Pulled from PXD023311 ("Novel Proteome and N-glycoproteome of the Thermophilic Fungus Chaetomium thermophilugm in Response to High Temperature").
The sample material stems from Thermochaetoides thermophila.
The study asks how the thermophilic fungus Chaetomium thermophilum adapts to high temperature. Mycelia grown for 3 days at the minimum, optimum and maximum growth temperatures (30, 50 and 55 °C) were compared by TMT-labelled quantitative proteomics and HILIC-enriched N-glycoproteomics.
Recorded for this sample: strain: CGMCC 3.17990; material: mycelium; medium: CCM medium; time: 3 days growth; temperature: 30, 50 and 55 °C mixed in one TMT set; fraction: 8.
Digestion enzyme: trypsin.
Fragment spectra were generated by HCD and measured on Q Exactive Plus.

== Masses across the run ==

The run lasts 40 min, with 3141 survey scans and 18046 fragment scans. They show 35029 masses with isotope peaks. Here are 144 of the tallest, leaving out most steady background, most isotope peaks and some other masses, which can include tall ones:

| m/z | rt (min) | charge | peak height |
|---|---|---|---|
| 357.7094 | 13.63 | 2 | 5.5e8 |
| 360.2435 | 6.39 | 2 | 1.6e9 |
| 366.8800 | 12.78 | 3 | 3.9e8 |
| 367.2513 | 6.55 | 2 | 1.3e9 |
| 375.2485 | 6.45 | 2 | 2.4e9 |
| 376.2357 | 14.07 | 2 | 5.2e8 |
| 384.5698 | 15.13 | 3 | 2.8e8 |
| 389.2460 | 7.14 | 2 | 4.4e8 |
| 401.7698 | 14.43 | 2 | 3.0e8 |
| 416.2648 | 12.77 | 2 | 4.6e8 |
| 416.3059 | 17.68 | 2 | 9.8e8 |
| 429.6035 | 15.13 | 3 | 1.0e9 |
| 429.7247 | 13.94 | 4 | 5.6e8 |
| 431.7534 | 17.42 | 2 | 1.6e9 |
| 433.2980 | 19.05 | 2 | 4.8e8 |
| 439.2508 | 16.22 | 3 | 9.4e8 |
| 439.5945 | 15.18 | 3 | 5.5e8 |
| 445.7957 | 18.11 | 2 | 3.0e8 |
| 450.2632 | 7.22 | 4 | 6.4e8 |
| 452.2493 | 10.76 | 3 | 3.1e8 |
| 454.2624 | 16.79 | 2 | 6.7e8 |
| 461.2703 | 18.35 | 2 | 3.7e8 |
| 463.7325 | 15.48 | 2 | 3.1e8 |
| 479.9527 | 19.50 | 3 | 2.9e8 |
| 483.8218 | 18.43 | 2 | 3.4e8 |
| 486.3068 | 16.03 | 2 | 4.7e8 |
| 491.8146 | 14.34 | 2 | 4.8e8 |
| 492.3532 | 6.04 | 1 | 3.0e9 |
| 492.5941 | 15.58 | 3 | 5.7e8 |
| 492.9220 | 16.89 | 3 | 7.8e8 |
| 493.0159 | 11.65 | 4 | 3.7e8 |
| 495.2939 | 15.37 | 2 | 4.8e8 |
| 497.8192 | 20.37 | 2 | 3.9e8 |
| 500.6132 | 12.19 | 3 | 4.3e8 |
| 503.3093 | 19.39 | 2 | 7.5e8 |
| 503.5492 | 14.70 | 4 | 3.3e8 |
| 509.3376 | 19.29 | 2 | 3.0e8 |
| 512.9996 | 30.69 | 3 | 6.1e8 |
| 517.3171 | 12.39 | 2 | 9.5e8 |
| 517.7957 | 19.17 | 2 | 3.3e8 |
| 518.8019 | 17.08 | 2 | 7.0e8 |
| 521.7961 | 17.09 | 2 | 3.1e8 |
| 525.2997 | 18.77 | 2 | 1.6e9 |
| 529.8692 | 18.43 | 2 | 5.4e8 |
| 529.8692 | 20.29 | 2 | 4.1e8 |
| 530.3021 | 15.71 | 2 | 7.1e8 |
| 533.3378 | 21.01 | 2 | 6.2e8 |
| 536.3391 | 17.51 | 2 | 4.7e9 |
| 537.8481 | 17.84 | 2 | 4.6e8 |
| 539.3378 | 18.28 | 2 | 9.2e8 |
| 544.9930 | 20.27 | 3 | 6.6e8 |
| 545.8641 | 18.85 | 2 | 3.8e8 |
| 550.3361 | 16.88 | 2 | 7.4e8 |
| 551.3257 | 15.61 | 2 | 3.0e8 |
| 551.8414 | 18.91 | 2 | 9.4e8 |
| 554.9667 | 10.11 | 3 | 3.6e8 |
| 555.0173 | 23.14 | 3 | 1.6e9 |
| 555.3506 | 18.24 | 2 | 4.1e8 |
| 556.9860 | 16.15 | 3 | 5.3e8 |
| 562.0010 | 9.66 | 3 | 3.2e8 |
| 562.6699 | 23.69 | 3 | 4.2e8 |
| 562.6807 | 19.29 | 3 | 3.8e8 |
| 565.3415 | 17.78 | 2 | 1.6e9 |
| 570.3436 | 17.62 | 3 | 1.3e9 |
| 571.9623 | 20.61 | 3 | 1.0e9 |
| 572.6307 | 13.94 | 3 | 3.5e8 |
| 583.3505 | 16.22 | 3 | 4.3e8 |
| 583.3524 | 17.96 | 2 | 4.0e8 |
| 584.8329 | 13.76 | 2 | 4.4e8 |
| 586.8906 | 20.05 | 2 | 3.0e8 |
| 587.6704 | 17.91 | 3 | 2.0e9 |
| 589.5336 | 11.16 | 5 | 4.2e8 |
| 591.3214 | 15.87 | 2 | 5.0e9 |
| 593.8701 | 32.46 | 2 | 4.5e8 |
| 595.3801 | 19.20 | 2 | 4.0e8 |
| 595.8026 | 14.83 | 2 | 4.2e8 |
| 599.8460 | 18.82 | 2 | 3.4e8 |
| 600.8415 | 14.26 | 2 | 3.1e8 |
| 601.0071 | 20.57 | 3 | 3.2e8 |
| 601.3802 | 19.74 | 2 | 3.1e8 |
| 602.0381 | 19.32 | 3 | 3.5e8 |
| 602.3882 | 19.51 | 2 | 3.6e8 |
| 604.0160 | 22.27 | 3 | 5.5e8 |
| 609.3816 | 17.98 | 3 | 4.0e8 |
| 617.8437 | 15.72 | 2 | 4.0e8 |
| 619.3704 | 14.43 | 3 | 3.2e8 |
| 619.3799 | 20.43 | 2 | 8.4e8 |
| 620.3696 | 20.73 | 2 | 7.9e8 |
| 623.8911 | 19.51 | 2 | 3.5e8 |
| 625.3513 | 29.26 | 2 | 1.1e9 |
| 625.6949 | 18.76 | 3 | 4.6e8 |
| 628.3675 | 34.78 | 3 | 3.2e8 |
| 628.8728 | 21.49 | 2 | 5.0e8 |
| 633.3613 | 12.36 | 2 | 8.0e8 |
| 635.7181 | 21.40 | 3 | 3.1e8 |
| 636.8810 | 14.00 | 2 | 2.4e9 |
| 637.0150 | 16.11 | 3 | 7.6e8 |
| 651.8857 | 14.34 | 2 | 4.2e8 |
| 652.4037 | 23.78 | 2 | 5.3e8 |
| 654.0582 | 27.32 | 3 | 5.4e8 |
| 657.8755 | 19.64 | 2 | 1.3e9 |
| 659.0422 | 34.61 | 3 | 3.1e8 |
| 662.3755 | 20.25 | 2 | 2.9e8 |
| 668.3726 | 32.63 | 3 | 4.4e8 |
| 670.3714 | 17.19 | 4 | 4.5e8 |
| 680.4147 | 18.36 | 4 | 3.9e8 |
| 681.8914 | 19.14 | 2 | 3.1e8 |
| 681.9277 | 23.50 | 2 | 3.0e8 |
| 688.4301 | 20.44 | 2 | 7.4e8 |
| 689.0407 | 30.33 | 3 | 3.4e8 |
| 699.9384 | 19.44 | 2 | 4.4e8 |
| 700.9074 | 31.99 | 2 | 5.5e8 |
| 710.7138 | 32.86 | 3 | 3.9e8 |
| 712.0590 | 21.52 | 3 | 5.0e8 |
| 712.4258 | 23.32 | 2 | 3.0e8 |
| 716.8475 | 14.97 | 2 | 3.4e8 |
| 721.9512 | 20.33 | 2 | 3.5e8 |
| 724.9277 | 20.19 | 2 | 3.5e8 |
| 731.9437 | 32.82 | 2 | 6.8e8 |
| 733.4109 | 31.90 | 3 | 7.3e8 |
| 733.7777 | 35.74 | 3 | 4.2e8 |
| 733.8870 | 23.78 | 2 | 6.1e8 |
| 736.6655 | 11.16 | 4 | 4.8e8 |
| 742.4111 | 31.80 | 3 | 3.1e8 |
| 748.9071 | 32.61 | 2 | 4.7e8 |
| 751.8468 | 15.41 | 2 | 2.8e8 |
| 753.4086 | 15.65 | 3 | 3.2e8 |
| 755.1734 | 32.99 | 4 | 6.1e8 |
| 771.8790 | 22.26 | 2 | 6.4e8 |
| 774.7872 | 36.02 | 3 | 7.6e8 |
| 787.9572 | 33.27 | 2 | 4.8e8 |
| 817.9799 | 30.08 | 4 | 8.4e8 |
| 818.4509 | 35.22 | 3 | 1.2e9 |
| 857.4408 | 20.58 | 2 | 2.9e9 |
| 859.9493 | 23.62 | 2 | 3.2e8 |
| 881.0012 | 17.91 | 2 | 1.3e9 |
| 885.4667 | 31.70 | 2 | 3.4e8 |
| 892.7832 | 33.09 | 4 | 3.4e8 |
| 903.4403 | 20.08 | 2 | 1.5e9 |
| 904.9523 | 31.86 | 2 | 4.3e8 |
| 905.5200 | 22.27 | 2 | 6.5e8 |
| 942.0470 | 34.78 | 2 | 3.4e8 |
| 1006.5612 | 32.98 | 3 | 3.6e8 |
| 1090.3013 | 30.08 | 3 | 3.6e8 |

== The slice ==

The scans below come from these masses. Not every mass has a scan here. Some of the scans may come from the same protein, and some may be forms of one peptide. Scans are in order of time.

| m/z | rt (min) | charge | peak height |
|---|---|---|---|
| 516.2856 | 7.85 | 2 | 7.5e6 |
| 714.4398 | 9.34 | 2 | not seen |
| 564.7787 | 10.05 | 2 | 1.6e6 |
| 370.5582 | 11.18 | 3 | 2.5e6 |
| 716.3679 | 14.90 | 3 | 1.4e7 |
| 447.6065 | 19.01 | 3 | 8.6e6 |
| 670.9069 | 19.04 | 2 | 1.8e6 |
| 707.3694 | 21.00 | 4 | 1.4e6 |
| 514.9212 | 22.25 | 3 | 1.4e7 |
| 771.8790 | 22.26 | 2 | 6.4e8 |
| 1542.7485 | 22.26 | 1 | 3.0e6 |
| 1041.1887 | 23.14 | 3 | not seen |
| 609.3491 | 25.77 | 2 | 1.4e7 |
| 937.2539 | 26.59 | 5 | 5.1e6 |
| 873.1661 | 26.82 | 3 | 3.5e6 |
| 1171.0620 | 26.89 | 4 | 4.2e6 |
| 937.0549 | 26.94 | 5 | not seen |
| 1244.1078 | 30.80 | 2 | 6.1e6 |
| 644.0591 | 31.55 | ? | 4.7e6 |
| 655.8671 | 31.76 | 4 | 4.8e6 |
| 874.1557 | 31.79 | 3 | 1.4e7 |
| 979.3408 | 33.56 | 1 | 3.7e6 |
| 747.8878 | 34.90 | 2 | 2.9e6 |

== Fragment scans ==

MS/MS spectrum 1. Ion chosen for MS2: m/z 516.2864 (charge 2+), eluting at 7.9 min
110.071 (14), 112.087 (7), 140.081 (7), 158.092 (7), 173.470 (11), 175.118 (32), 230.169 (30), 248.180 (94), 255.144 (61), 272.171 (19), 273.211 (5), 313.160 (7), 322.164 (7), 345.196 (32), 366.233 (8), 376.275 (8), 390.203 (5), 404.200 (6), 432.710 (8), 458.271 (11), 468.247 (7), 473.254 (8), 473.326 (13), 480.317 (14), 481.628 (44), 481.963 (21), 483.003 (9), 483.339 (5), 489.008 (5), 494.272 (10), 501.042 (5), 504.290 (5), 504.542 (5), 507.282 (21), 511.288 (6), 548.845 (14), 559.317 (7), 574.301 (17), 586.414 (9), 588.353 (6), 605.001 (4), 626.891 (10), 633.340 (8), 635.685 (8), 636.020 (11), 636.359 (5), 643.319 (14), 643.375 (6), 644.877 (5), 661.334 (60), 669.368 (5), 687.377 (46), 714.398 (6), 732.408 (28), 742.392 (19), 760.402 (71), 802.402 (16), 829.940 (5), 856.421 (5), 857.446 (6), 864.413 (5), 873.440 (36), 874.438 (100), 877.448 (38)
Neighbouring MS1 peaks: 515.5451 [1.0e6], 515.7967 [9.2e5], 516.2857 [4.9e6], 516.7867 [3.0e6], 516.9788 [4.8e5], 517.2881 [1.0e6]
Annotation: imm R-NH3 = 112.09, y1-NH3 = 158.09, y1 = 175.12, cleaved tag = 230.17, y2-NH3 = 255.14, y2 = 272.17, b1 = 345.20, y4 = 458.27, b2 = 473.25, precursor-H2O++ = 507.28, y5 = 559.32, b3 = 574.30, a4 = 633.34, b4-H2O = 643.32, b4 = 661.33, y6-H2O = 669.37, y6 = 687.38, a5 = 732.41, b5-H2O = 742.39, b5 = 760.40, b6 = 857.45
Proposed peptide: [+229.1629]-DQTSVPR (confidence 99%)
From: Alpha,alpha-trehalose phosphate synthase subunit-like protein (CTHT_0055710, G0SC30, Chaetomium thermophilum)

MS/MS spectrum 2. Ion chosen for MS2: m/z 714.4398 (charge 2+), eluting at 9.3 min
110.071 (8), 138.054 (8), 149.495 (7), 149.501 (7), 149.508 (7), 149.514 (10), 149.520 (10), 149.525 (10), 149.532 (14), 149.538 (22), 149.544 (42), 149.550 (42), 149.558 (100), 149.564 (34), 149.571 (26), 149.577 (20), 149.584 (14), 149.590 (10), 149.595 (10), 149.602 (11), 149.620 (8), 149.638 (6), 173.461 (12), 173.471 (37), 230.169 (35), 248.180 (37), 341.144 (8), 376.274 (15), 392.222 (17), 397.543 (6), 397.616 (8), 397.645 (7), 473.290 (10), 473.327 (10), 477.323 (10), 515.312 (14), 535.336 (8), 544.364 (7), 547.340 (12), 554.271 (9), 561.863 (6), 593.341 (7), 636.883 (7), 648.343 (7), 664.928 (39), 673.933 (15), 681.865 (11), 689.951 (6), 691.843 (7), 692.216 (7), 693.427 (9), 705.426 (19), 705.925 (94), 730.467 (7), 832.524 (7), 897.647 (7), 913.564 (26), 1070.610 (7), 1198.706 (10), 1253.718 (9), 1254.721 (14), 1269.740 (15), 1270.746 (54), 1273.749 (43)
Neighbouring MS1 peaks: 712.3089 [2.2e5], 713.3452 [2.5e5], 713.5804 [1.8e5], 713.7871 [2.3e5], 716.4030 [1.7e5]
Annotation: -
Proposed peptide: no confident match

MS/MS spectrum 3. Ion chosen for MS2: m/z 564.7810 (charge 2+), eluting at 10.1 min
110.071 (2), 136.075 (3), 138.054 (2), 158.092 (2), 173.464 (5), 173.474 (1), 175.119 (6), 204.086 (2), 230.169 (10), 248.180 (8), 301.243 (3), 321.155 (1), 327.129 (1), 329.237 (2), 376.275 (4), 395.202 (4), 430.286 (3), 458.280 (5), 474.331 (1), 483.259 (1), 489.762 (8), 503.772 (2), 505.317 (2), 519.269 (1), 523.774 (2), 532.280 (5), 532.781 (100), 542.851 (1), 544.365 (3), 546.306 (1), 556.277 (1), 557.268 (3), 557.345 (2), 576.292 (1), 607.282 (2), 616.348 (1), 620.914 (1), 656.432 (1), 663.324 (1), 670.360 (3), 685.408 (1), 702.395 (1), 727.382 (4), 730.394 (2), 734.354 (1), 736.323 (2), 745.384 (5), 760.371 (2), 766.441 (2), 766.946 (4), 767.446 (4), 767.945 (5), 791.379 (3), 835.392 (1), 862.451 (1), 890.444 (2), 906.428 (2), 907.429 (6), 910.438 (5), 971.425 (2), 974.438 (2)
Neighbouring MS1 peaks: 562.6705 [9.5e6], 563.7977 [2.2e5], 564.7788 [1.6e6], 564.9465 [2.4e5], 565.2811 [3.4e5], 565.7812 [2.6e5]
Annotation: imm Y = 136.08, y1-NH3 = 158.09, y1 = 175.12, cleaved tag = 230.17, a1 = 301.24, y2-NH3 = 321.16, b1 = 329.24, y3 = 395.20, a2 = 430.29, b2 = 458.28, precursor-CH4SO++ = 532.78, y5-CH4SO = 607.28, b4-CH4SO = 670.36, b5-CH4SO = 727.38, b4 = 734.35, y6-CH4SO = 736.32, b5 = 791.38, b6-CH4SO = 890.44
Proposed peptide: [+229.1629]-VEM[+15.9949]EGYR (confidence 90%)
From: UDP-glucose-glycoprotein glucosyltransferase-like protein (CTHT_0048990, G0SB58, Chaetomium thermophilum)

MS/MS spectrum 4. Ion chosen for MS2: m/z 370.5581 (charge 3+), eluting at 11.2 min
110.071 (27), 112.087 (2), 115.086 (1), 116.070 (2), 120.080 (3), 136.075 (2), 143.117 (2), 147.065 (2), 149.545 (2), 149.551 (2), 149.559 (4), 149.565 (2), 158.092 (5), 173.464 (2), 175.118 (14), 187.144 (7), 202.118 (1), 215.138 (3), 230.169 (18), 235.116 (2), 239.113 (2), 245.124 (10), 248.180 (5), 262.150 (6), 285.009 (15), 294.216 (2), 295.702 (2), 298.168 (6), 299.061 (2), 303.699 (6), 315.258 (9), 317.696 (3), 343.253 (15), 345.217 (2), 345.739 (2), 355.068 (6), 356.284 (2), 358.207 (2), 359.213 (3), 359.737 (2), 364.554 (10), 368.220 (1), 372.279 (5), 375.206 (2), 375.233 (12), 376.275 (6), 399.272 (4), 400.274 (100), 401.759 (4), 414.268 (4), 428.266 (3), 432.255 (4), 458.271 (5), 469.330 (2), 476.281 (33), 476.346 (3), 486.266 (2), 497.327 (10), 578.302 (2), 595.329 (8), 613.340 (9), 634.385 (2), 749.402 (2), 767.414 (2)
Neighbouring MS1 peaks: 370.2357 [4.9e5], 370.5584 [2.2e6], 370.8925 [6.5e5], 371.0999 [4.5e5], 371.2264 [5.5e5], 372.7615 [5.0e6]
Annotation: imm H = 110.07, imm R-NH3 = 112.09, y1-NH3 = 158.09, y1 = 175.12, int. TL-CO = 187.14, int. TL = 215.14, cleaved tag = 230.17, int. PH = 235.12, int. HT = 239.11, y2-NH3 = 245.12, y2 = 262.15, y5-H2O++ = 298.17, a1 = 315.26, b4++ = 317.70, b1 = 343.25, y3-NH3 = 358.21, b5-H2O++ = 359.21, precursor-H2O+++ = 364.55, b5++ = 368.22, a2 = 372.28, y7-H2O++ = 375.21, y3 = 375.23, b2 = 400.27, y4-H2O = 458.27, a3 = 469.33, y4 = 476.28, b3 = 497.33, y5-H2O = 595.33, y5 = 613.34, b4 = 634.39, y7-H2O = 749.40, y7 = 767.41
Proposed peptide: [+229.1629]-LGPHTLSR (confidence 99%)
From: Lon protease homolog 2, peroxisomal (CTHT_0033370, G0S5R7, Chaetomium thermophilum)

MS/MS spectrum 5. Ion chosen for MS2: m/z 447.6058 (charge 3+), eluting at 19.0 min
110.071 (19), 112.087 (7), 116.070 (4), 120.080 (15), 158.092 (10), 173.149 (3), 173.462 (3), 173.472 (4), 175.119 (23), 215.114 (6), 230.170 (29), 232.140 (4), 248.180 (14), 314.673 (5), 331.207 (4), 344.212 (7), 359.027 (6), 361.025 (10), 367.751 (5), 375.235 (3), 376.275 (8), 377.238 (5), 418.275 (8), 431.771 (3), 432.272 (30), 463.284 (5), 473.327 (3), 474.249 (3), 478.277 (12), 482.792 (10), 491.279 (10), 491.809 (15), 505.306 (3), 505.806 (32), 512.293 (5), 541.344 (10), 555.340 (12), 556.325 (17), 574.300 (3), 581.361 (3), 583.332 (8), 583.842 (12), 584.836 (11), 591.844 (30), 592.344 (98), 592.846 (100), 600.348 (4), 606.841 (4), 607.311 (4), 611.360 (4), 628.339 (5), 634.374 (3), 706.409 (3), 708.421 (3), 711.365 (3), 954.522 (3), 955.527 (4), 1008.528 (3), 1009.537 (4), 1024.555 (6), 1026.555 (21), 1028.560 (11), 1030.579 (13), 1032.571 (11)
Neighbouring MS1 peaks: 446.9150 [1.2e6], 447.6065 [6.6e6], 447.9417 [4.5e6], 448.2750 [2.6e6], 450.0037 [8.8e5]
Annotation: imm R-NH3 = 112.09, imm F = 120.08, y1-NH3 = 158.09, y1 = 175.12, y2-NH3 = 215.11, cleaved tag = 230.17, y2 = 232.14, y3 = 331.21, b2++ = 367.75, b1 = 377.24, b3++ = 432.27, y4 = 478.28, y6++ = 482.79, b4++ = 505.81, b5++ = 555.34, int. K[+229.1629]EF = 634.37
Proposed peptide: [+229.1629]-FK[+229.1629]EFVGR (confidence 99%)
From: Phosphoglucomutase (CTHT_0010310, G0S0K2, Chaetomium thermophilum)

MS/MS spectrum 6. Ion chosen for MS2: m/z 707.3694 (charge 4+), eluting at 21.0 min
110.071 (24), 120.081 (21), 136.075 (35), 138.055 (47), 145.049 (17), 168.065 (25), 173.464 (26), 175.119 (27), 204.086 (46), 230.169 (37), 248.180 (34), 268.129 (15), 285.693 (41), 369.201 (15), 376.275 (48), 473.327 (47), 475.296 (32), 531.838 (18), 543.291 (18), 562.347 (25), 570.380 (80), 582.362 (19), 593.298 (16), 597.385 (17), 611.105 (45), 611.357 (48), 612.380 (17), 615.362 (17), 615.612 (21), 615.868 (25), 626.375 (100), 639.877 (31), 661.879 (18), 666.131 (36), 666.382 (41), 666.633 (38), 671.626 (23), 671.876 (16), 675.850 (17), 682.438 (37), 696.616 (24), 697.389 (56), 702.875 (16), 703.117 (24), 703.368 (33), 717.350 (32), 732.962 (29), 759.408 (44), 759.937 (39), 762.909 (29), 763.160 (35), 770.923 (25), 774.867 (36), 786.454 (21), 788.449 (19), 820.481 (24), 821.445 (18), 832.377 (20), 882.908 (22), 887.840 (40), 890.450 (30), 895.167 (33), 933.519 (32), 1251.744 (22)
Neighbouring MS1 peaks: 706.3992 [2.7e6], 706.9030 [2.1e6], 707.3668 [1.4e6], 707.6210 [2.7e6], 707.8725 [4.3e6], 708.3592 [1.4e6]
Annotation: imm F = 120.08, y1 = 175.12, cleaved tag = 230.17, b4++ = 475.30, b5++ = 531.84, b6++ = 582.36, y9++ = 593.30, b7++ = 639.88, b8++ = 697.39, precursor-H2O++++ = 702.88, precursor-NH3++++ = 703.12, precursor-NH3++++ 13C = 703.37, y11++ = 717.35, b9++ = 770.92, y12++ = 774.87, b10++ = 821.45, y13++ = 832.38, y14++ = 882.91
Proposed peptide: [+229.1629]-K[+229.1629]TFNITN[+0.9840]DFTPEEEEQIRR (confidence 90%)
From: E3 ubiquitin ligase complex SCF subunit (CTHT_0027110, G0S6W5, Chaetomium thermophilum)

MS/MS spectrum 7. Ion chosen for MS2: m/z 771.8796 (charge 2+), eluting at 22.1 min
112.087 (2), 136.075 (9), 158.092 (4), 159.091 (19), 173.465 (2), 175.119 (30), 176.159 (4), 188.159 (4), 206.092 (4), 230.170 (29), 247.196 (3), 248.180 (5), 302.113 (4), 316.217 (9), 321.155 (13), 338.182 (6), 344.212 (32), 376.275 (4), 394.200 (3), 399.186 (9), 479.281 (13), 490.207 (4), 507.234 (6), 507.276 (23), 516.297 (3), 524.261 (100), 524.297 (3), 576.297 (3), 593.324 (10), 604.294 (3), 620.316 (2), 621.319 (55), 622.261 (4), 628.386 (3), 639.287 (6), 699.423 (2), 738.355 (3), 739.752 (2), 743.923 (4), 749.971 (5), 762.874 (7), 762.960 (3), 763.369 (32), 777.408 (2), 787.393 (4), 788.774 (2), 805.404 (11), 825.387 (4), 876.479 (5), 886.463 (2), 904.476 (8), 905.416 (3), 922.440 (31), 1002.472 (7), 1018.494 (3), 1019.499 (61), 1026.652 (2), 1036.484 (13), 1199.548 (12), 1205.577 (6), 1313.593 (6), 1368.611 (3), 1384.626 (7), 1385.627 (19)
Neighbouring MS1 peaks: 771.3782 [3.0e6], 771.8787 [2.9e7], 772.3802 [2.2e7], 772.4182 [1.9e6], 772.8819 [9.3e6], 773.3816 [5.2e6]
Annotation: imm R-NH3 = 112.09, imm Y = 136.08, y1-NH3 = 158.09, imm W = 159.09, y1 = 175.12, cleaved tag = 230.17, int. DW = 302.11, a1 = 316.22, y2-NH3 = 321.16, y2 = 338.18, b1 = 344.21, int. PSVD = 399.19, a2 = 479.28, y3-NH3 = 507.23, b2 = 507.28, y3 = 524.26, a3 = 593.32, b3-NH3 = 604.29, b3 = 621.32, y4-NH3 = 622.26, y4 = 639.29, y5 = 738.36, precursor-H2O++ = 762.87, precursor-NH3++ = 763.37, a5 = 777.41, b5-H2O = 787.39, b5 = 805.40, y6 = 825.39, a6 = 876.48, b6-H2O = 886.46, b6 = 904.48, y7-NH3 = 905.42, y7 = 922.44, b7-NH3 = 1002.47, b7 = 1019.50, y8 = 1036.48, y9 = 1199.55, b8 = 1205.58
Proposed peptide: [+229.1629]-NYNPSVDWYR (confidence 99%)
From: lytic cellulose monooxygenase (C4-dehydrogenating) (CTHT_0025030, G0S5P8, Chaetomium thermophilum)

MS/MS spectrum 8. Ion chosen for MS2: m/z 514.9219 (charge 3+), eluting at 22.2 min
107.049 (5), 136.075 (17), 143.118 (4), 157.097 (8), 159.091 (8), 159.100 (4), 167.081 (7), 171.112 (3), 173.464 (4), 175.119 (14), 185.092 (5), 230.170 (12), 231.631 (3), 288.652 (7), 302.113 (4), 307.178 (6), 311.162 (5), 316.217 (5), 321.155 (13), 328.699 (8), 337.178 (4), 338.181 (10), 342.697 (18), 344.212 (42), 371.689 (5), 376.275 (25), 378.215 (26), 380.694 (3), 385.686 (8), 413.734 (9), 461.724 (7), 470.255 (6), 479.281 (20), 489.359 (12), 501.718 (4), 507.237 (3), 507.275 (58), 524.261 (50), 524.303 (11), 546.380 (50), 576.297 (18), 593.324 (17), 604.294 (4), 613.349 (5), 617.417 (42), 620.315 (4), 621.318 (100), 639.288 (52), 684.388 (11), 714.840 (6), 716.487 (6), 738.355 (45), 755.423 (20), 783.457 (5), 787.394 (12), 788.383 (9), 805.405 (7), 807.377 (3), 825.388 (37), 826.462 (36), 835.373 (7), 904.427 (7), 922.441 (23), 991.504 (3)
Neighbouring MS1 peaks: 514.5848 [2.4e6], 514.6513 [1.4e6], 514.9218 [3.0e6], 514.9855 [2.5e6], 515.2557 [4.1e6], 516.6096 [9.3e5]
Same neutral mass as scan 7, at another charge and at about the same time. Shared peaks include that scan's b5, y1, y2, y3, y4, y5, y6 and y7.
Annotation: imm Y = 136.08, int. PS-CO = 157.10, imm W = 159.09, int. PS-H2O = 167.08, y1 = 175.12, int. PS = 185.09, cleaved tag = 230.17, int. DW = 302.11, a1 = 316.22, y2-NH3 = 321.16, y2 = 338.18, b1 = 344.21, y7++ = 461.72, a2 = 479.28, y3-NH3 = 507.24, b2 = 507.28, y3 = 524.26, a3 = 593.32, b3-NH3 = 604.29, b3 = 621.32, y4 = 639.29, y5 = 738.36, b5-H2O = 787.39, b5-NH3 = 788.38, b5 = 805.41, y6-H2O = 807.38, y6 = 825.39, y7-H2O = 904.43, y7 = 922.44
Proposed peptide: [+229.1629]-NYNPSVDWYR (confidence 99%)
From: lytic cellulose monooxygenase (C4-dehydrogenating) (CTHT_0025030, G0S5P8, Chaetomium thermophilum)

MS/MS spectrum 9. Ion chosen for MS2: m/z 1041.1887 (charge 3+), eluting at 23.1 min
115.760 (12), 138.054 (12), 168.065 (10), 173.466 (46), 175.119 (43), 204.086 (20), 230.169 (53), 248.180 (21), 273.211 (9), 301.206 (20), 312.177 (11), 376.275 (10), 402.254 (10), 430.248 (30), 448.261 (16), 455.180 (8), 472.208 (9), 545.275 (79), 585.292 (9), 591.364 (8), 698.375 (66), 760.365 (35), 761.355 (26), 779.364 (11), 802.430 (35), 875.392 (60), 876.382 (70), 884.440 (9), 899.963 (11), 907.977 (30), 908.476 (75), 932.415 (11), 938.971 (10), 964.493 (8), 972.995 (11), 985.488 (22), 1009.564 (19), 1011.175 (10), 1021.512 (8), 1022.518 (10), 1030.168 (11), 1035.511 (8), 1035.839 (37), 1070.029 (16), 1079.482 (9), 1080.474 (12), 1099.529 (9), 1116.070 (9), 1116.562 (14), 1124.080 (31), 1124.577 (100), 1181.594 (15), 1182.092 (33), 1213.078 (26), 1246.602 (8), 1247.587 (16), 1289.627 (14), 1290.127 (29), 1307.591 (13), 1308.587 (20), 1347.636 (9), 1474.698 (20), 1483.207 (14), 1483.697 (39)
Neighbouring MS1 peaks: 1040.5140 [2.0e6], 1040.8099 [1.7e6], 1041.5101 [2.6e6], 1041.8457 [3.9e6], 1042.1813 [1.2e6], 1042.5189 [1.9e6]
Annotation: y1 = 175.12, cleaved tag = 230.17, a1 = 273.21, b1 = 301.21, y2 = 312.18, a2 = 402.25, b2 = 430.25, y3-NH3 = 455.18, y3 = 472.21, y4 = 585.29, y5 = 698.38, b5 = 760.37, y11++ = 802.43, b6 = 875.39, y7 = 884.44, y13++ = 907.98, b7 = 932.42, y8 = 985.49, precursor-NH3+++ = 1035.51, b8 = 1079.48, y9 = 1099.53, y17++ = 1124.08, y18++ = 1181.59, y18++ 13C = 1182.09, y10 = 1246.60, y20++ = 1289.63, y20++ 13C = 1290.13, b10 = 1307.59, b10 13C = 1308.59
Proposed peptide: [+229.1629]-AENTDN[+0.9840]GFVEPNK[+229.1629]FNTADIIC[+57.0215]HR (confidence 85%); else none of these (confidence 15%)
From: lytic cellulose monooxygenase (C4-dehydrogenating) (CTHT_0025030, G0S5P8, Chaetomium thermophilum)

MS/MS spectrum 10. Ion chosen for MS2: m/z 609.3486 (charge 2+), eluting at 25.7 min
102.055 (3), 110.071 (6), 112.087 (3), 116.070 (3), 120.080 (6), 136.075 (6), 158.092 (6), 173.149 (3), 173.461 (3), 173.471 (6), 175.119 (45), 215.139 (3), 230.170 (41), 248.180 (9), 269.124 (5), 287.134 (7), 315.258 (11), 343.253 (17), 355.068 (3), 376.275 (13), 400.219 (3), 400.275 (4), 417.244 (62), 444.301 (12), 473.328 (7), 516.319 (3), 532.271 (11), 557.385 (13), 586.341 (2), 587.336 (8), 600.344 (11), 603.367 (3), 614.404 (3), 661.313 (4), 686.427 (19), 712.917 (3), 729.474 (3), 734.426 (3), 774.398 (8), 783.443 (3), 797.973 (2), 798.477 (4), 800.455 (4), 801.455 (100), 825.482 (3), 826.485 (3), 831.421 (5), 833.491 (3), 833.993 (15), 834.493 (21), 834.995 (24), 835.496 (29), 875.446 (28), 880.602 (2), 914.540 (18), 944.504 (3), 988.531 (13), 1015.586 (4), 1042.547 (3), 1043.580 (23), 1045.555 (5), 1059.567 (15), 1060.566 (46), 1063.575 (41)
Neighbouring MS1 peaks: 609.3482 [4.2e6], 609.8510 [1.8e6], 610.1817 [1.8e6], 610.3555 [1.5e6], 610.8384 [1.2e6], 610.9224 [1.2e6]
Annotation: imm E = 102.06, imm R-NH3 = 112.09, y1-NH3 = 158.09, y1 = 175.12, int. TL = 215.14, cleaved tag = 230.17, y2-NH3 = 287.13, a1 = 315.26, b1 = 343.25, y3-NH3 = 400.22, y3 = 417.24, b2 = 444.30, y4 = 532.27, b3 = 557.39, precursor-H2O++ = 600.34, y5 = 661.31, b4 = 686.43, y6 = 774.40, b5-H2O = 783.44, b5 = 801.46, y7 = 875.45, b6 = 914.54, a7 = 1015.59, b7 = 1043.58
Proposed peptide: [+229.1629]-LTLEDLER (confidence 99%)
From: Lon protease homolog 2, peroxisomal (CTHT_0033370, G0S5R7, Chaetomium thermophilum)

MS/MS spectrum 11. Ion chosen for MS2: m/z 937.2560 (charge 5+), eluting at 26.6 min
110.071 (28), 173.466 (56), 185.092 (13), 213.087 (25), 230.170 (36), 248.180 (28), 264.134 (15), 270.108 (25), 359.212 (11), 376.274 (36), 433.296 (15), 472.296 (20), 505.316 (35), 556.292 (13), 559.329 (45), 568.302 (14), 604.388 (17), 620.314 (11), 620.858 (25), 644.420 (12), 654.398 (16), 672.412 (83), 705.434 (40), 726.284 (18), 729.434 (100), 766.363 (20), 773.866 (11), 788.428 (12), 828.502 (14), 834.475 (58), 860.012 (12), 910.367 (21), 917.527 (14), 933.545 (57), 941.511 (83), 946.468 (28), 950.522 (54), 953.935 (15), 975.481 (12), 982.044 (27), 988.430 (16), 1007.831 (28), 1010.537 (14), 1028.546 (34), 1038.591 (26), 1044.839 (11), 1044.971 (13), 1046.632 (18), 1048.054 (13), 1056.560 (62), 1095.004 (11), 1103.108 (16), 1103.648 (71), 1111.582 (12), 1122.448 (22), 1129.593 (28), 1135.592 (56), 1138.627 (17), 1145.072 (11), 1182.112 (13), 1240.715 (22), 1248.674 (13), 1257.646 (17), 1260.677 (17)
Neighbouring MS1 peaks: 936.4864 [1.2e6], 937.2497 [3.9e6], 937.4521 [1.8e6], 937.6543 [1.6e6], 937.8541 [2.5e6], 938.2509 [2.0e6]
Annotation: imm H = 110.07, int. PS = 185.09, int. PD = 213.09, cleaved tag = 230.17, int. GPD = 270.11, b1 = 359.21, y1 = 376.27, b2 = 472.30, y2 = 505.32, b3 = 559.33, y3 = 604.39, y9++ = 620.86, a4 = 644.42, b4-H2O = 654.40, b4 = 672.41, y4 = 705.43, b5 = 729.43, y12++ = 788.43, y5 = 834.48, y6 = 933.55, b7 = 941.51, y15++ = 950.52, b8-H2O = 1010.54, b8 = 1028.55, y7 = 1046.63, y17-NH3++ = 1048.05, y17++ = 1056.56, y8 = 1103.65, b9-H2O = 1111.58, b9 = 1129.59, y20++ = 1182.11, y9 = 1240.72, b10 = 1257.65
Proposed peptide: [+229.1629]-ELSLGPDSTQNC[+57.0215]EPSPDFNGGHPDPNLTYAHGLVETVEK[+229.1629] isolated at M+2 (confidence 70%); else [+229.1629]-ELSLGPDSTQNC[+57.0215]EPSPDFN[+0.9840]GGHPDPNLTYAHGLVETVEK[+229.1629] isolated at M+1 (confidence 25%)
Deamidation and a 13C precursor both add about 1 Da.
From: Phosphoglucomutase (CTHT_0010310, G0S0K2, Chaetomium thermophilum)

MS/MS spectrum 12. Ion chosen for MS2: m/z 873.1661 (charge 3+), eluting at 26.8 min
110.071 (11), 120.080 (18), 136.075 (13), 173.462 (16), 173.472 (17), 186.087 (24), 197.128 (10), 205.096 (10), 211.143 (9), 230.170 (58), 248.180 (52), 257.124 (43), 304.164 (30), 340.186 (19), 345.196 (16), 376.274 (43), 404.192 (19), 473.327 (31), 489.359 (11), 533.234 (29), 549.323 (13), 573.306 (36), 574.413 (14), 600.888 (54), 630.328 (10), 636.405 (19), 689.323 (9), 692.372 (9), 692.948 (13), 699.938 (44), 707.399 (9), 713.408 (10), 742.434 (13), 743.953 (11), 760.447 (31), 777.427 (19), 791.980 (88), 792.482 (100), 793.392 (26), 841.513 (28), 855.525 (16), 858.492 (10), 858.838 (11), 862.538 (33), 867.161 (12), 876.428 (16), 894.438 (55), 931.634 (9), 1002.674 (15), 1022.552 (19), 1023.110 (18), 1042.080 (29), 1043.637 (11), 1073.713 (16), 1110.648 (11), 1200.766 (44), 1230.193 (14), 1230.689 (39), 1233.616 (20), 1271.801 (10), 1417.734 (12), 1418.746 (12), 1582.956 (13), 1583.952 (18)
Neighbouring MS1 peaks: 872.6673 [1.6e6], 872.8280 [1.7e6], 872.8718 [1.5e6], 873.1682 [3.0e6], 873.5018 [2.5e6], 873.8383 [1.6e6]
Annotation: imm Y = 136.08, cleaved tag = 230.17, int. PLE = 340.19, b1 = 345.20, y1 = 376.27, b3 = 573.31, y3 = 574.41, y7++ = 600.89, b4 = 630.33, y8++ = 636.41, y9++ = 692.95, b5 = 793.39, y12++ = 862.54, precursor-H2O+++ = 867.16, b6-H2O = 876.43, b6 = 894.44, b15++ = 1022.55, y15++ = 1023.11, y7 = 1200.77, b9 = 1233.62, y8 = 1271.80, b11 = 1417.73, b11 13C = 1418.75
Proposed peptide: [+229.1629]-DIDGYTPLELAPGK[+229.1629]DVVK[+229.1629] (confidence 90%)
From: Putative proteasome regulatory protein (CTHT_0008900, G0S065, Chaetomium thermophilum)

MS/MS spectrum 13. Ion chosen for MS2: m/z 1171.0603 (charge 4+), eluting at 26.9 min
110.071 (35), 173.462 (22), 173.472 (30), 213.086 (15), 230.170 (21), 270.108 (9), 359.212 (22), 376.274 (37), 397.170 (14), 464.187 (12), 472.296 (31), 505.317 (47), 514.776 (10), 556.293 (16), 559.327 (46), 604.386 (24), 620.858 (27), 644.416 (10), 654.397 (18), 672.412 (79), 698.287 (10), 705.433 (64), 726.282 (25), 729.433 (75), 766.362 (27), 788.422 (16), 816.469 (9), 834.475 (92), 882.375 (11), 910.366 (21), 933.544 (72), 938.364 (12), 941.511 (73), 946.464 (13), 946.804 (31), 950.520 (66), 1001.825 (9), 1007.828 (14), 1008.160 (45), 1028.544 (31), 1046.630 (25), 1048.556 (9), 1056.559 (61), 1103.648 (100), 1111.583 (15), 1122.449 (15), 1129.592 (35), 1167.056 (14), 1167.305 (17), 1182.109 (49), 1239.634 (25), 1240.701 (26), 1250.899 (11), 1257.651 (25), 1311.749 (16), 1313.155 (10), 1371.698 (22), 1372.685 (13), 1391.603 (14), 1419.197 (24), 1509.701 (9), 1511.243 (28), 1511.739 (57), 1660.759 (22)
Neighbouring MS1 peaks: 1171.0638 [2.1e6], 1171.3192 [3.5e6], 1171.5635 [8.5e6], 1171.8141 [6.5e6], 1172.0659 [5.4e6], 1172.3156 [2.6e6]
Annotation: imm H = 110.07, int. PD = 213.09, cleaved tag = 230.17, int. GPD = 270.11, b1 = 359.21, y1 = 376.27, int. PSPD = 397.17, b2 = 472.30, y2 = 505.32, b3 = 559.33, y3 = 604.39, y9++ = 620.86, a4 = 644.42, b4-H2O = 654.40, b4 = 672.41, y4 = 705.43, b5 = 729.43, y5-H2O = 816.47, y5 = 834.48, y6 = 933.54, b7 = 941.51, y24+++ = 946.46, y24+++ 13C = 946.80, y15++ = 950.52, y26+++ = 1007.83, y26+++ 13C = 1008.16, b8 = 1028.54, y7 = 1046.63, y17++ = 1056.56, y8 = 1103.65, b9-H2O = 1111.58, b9 = 1129.59, y20++ = 1182.11, y21++ = 1239.63, y9 = 1240.70, b10 = 1257.65, y10 = 1311.75, y22++ = 1313.16, b11 = 1371.70, b24++ = 1391.60, y24++ = 1419.20, y26++ = 1511.24, y26++ 13C = 1511.74, b13 = 1660.76
Proposed peptide: [+229.1629]-ELSLGPDSTQNC[+57.0215]EPSPDFN[+0.9840]GGHPDPNLTYAHGLVETVEK[+229.1629] (confidence 95%)
From: Phosphoglucomutase (CTHT_0010310, G0S0K2, Chaetomium thermophilum)

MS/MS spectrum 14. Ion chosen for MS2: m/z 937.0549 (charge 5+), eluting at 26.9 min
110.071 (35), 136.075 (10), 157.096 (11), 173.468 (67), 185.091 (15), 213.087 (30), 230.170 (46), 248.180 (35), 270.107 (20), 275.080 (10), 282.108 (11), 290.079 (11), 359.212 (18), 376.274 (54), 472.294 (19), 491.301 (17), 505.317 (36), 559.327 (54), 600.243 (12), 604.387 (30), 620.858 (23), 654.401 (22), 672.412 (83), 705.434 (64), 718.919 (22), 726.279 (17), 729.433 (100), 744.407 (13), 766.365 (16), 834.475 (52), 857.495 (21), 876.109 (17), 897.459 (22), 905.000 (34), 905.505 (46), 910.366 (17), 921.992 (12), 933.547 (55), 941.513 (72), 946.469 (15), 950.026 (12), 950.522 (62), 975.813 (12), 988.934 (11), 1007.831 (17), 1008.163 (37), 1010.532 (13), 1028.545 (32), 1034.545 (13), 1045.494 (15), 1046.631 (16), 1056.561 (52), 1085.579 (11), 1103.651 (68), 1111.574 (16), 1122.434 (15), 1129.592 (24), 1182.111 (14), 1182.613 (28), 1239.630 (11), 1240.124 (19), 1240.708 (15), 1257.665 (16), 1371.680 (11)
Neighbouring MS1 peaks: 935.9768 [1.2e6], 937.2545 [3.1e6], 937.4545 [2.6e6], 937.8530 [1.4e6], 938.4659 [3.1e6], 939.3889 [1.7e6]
Annotation: imm H = 110.07, imm Y = 136.08, int. PS-CO = 157.10, int. PS = 185.09, int. PD = 213.09, cleaved tag = 230.17, int. GPD = 270.11, int. NC[+57.0215] = 275.08, int. C[+57.0215]E = 290.08, b1 = 359.21, y1 = 376.27, b2 = 472.29, y2 = 505.32, b3 = 559.33, y3 = 604.39, y9++ = 620.86, b4-H2O = 654.40, b4 = 672.41, y4 = 705.43, b5 = 729.43, y5 = 834.48, y6 = 933.55, b7 = 941.51, y15++ = 950.52, b8-H2O = 1010.53, b8 = 1028.55, y7 = 1046.63, y17++ = 1056.56, y8 = 1103.65, b9-H2O = 1111.57, b9 = 1129.59, y20++ = 1182.11, y20++ 13C = 1182.61, b10-H2O = 1239.63, y9 = 1240.71
Proposed peptide: [+229.1629]-ELSLGPDSTQNC[+57.0215]EPSPDFNGGHPDPNLTYAHGLVETVEK[+229.1629] isolated at M+1 (confidence 50%); else [+229.1629]-ELSLGPDSTQNC[+57.0215]EPSPDFN[+0.9840]GGHPDPNLTYAHGLVETVEK[+229.1629] (confidence 35%); else none of these (confidence 15%)
Deamidation and a 13C precursor both add about 1 Da.
From: Phosphoglucomutase (CTHT_0010310, G0S0K2, Chaetomium thermophilum)

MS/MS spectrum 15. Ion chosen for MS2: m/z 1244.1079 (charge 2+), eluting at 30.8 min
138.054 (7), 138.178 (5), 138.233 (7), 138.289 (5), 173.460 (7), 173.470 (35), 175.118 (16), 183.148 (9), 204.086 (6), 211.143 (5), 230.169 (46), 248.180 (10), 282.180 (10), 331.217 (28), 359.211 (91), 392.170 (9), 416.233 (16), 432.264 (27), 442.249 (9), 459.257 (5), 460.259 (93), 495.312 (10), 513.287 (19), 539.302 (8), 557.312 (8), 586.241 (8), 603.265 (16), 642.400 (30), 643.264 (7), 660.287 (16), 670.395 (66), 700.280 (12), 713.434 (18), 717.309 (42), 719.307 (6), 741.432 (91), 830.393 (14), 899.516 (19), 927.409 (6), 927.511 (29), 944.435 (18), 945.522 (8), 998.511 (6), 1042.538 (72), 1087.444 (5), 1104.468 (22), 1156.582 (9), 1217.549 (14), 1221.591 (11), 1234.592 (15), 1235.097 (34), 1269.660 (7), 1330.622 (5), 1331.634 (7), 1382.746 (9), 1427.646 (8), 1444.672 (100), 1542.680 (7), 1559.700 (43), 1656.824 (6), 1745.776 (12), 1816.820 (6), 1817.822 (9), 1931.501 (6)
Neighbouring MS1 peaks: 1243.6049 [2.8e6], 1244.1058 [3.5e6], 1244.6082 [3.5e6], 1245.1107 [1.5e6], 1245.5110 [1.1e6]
Annotation: -
Proposed peptide: unidentified

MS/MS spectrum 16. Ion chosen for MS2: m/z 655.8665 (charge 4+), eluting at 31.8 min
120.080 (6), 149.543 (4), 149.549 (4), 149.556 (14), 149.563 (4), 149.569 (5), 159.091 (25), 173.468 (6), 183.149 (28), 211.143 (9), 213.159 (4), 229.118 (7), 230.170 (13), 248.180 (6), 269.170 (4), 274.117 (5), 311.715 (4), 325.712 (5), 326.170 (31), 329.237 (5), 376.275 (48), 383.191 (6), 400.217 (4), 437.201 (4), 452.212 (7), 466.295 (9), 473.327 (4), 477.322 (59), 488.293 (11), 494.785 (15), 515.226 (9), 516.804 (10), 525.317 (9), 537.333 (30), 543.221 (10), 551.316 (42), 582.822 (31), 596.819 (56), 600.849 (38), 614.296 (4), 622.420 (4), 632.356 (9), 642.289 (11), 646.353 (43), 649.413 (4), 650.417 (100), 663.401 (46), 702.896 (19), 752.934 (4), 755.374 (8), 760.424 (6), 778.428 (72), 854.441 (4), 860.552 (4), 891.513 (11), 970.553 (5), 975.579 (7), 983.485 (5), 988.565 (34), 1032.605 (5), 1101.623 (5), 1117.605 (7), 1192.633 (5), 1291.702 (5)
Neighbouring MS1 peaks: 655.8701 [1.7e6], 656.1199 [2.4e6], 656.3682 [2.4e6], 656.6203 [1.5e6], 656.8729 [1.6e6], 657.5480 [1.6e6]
Annotation: imm W = 159.09, int. IP-CO = 183.15, int. IP = 211.14, int. VL = 213.16, int. LD = 229.12, cleaved tag = 230.17, b3++ = 269.17, b4++ = 325.71, int. PLD = 326.17, b1 = 329.24, y1 = 376.28, int. PLDG = 383.19, b2 = 466.30, y2 = 477.32, b7++ = 488.29, y6++ = 494.79, b8++ = 516.80, b3 = 537.33, int. PLDGC[+57.0215] = 543.22, b9++ = 596.82, a4 = 622.42, int. PLDGC[+57.0215]V = 642.29, b10++ = 646.35, b4 = 650.42, y3 = 663.40, b11++ = 702.90, y4-H2O = 760.42, y4 = 778.43, b6 = 860.55, y5 = 891.51, y6-H2O = 970.55, b7 = 975.58, y6 = 988.57, b8 = 1032.61, y7 = 1117.61, b9 = 1192.63, b10 = 1291.70
Proposed peptide: [+229.1629]-VHAIPLDGC[+57.0215]VLVEPIDWTK[+229.1629] (confidence 99%)
From: Alpha,alpha-trehalose phosphate synthase subunit-like protein (CTHT_0055710, G0SC30, Chaetomium thermophilum)

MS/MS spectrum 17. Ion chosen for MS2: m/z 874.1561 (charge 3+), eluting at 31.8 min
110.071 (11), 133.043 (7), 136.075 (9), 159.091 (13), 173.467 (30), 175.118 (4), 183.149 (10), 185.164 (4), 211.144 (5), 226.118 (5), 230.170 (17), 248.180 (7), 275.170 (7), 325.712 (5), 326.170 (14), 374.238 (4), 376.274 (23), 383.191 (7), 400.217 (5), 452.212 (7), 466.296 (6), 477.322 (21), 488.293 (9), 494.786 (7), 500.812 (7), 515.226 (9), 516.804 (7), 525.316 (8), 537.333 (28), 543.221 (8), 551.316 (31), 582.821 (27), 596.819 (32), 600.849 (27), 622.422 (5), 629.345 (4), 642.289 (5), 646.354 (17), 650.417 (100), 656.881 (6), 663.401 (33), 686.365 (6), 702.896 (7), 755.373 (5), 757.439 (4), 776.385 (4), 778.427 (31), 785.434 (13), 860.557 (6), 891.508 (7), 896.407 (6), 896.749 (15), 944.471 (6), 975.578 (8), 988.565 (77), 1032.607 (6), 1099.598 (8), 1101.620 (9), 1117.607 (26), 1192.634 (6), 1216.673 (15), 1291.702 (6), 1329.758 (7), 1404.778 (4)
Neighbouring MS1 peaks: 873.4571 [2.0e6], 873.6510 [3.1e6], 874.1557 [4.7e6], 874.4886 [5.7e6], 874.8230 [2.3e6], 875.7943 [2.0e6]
Same neutral mass as scan 16, at another charge and at about the same time. Recurring here: that scan's y1, y2, y3, y4, y5, y6, y6++ and y7.
Annotation: imm H = 110.07, imm C(cam) = 133.04, imm W = 159.09, int. IP-CO = 183.15, int. IP = 211.14, cleaved tag = 230.17, b4++ = 325.71, int. PLD = 326.17, b5++ = 374.24, y1 = 376.27, int. PLDG = 383.19, b2 = 466.30, y2 = 477.32, b7++ = 488.29, y6++ = 494.79, b8++ = 516.80, b3 = 537.33, int. PLDGC[+57.0215] = 543.22, b9++ = 596.82, a4 = 622.42, int. PLDGC[+57.0215]V = 642.29, b10++ = 646.35, b4 = 650.42, y3 = 663.40, b11++ = 702.90, y4 = 778.43, b6 = 860.56, y5 = 891.51, b7 = 975.58, y6 = 988.57, b8 = 1032.61, y7-H2O = 1099.60, y7 = 1117.61, b9 = 1192.63, y8 = 1216.67, b10 = 1291.70, y9 = 1329.76, b11 = 1404.78
Proposed peptide: [+229.1629]-VHAIPLDGC[+57.0215]VLVEPIDWTK[+229.1629] (confidence 99%)
From: Alpha,alpha-trehalose phosphate synthase subunit-like protein (CTHT_0055710, G0SC30, Chaetomium thermophilum)

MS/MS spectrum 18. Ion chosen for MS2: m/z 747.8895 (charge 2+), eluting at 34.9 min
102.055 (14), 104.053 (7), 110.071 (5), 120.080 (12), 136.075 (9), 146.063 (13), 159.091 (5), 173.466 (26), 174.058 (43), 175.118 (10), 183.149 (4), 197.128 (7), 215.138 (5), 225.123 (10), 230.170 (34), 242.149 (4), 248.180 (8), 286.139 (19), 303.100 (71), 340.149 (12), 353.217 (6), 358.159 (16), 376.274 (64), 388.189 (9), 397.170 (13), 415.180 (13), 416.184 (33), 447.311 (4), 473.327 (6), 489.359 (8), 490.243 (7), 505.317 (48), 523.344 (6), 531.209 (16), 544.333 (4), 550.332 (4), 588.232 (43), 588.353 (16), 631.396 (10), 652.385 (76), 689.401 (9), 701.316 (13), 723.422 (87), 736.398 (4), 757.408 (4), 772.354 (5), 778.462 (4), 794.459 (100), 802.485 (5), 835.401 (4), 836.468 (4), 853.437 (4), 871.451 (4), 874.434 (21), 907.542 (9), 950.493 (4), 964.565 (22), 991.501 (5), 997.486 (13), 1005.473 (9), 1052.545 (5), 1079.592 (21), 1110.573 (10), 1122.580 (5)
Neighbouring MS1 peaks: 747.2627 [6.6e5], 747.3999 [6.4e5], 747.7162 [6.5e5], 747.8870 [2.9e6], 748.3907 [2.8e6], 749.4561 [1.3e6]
Annotation: imm E = 102.06, imm M = 104.05, imm F = 120.08, a1 = 146.06, b1 = 174.06, cleaved tag = 230.17, int. GLA = 242.15, int. LDG = 286.14, b2 = 303.10, int. ELD-H2O = 340.15, int. ELD = 358.16, y1 = 376.27, a3 = 388.19, int. ELDG = 415.18, b3 = 416.18, y2 = 505.32, b4 = 531.21, b5 = 588.23, y3 = 652.39, b6 = 701.32, y4 = 723.42, b7 = 772.35, y5 = 794.46, y6 = 907.54, y7 = 964.57, y8 = 1079.59
Proposed peptide: [+42.0106]-MELDGLAAFEK[+229.1629] (confidence 99%)
From: Cell cycle control protein (CTHT_0035950, G0S730, Chaetomium thermophilum)

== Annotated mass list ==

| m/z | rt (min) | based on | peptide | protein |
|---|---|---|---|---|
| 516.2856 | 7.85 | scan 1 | [+229.1629]-DQTSVPR | Alpha,alpha-trehalose phosphate synthase subunit-like protein (G0SC30) |
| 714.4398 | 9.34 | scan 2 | unassigned | - |
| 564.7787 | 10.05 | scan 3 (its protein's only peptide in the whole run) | [+229.1629]-VEM[+15.9949]EGYR | UDP-glucose-glycoprotein glucosyltransferase-like protein (G0SB58) (rests on one peptide) |
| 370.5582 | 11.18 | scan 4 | [+229.1629]-LGPHTLSR | Lon protease homolog 2, peroxisomal (G0S5R7) |
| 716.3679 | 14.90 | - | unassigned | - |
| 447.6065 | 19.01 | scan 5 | [+229.1629]-FK[+229.1629]EFVGR | Phosphoglucomutase (G0S0K2) |
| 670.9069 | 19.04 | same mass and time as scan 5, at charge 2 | [+229.1629]-FK[+229.1629]EFVGR | Phosphoglucomutase (G0S0K2) |
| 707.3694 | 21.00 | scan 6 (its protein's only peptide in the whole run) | [+229.1629]-K[+229.1629]TFNITN[+0.9840]DFTPEEEEQIRR | E3 ubiquitin ligase complex SCF subunit (G0S6W5) (rests on one peptide) |
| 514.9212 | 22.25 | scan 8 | [+229.1629]-NYNPSVDWYR | lytic cellulose monooxygenase (C4-dehydrogenating) (G0S5P8) |
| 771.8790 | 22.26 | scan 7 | [+229.1629]-NYNPSVDWYR | lytic cellulose monooxygenase (C4-dehydrogenating) (G0S5P8) |
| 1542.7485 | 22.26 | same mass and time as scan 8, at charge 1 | [+229.1629]-NYNPSVDWYR | lytic cellulose monooxygenase (C4-dehydrogenating) (G0S5P8) |
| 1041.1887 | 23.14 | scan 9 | [+229.1629]-AENTDN[+0.9840]GFVEPNK[+229.1629]FNTADIIC[+57.0215]HR | lytic cellulose monooxygenase (C4-dehydrogenating) (G0S5P8) |
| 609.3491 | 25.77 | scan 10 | [+229.1629]-LTLEDLER | Lon protease homolog 2, peroxisomal (G0S5R7) |
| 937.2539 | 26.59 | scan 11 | [+229.1629]-ELSLGPDSTQNC[+57.0215]EPSPDFNGGHPDPNLTYAHGLVETVEK[+229.1629] isolated at M+2 (uncertain) | Phosphoglucomutase (G0S0K2) |
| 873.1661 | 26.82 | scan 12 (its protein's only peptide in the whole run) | [+229.1629]-DIDGYTPLELAPGK[+229.1629]DVVK[+229.1629] | Putative proteasome regulatory protein (G0S065) (rests on one peptide) |
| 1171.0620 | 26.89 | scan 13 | [+229.1629]-ELSLGPDSTQNC[+57.0215]EPSPDFN[+0.9840]GGHPDPNLTYAHGLVETVEK[+229.1629] | Phosphoglucomutase (G0S0K2) |
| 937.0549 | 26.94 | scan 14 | [+229.1629]-ELSLGPDSTQNC[+57.0215]EPSPDFNGGHPDPNLTYAHGLVETVEK[+229.1629] isolated at M+1 (uncertain) | Phosphoglucomutase (G0S0K2) |
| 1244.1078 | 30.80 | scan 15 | unassigned | - |
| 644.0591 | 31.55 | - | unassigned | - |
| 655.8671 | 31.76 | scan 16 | [+229.1629]-VHAIPLDGC[+57.0215]VLVEPIDWTK[+229.1629] | Alpha,alpha-trehalose phosphate synthase subunit-like protein (G0SC30) |
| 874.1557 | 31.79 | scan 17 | [+229.1629]-VHAIPLDGC[+57.0215]VLVEPIDWTK[+229.1629] | Alpha,alpha-trehalose phosphate synthase subunit-like protein (G0SC30) |
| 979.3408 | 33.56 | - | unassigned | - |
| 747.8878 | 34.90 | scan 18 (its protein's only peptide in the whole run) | [+42.0106]-MELDGLAAFEK[+229.1629] | Cell cycle control protein (G0S730) (rests on one peptide) |

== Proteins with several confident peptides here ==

- Scans 1, 16 and 17: 2 peptides of Alpha,alpha-trehalose phosphate synthase subunit-like protein (CTHT_0055710, G0SC30, Chaetomium thermophilum). These scans cover residues 622-628 and 797-815 of its 905 residues.
- Scans 4 and 10: 2 peptides of Lon protease homolog 2, peroxisomal (CTHT_0033370, G0S5R7, Chaetomium thermophilum). These scans cover residues 398-405 and 729-736 of its 954 residues.
- Scans 5, 11, 13 and 14: 2 peptides of Phosphoglucomutase (CTHT_0010310, G0S0K2, Chaetomium thermophilum). These scans cover residues 231-269 and 541-547 of its 554 residues.
- Scans 7, 8 and 9: 2 peptides of lytic cellulose monooxygenase (C4-dehydrogenating) (CTHT_0025030, G0S5P8, Chaetomium thermophilum). These scans cover residues 37-46 and 58-80 of its 346 residues.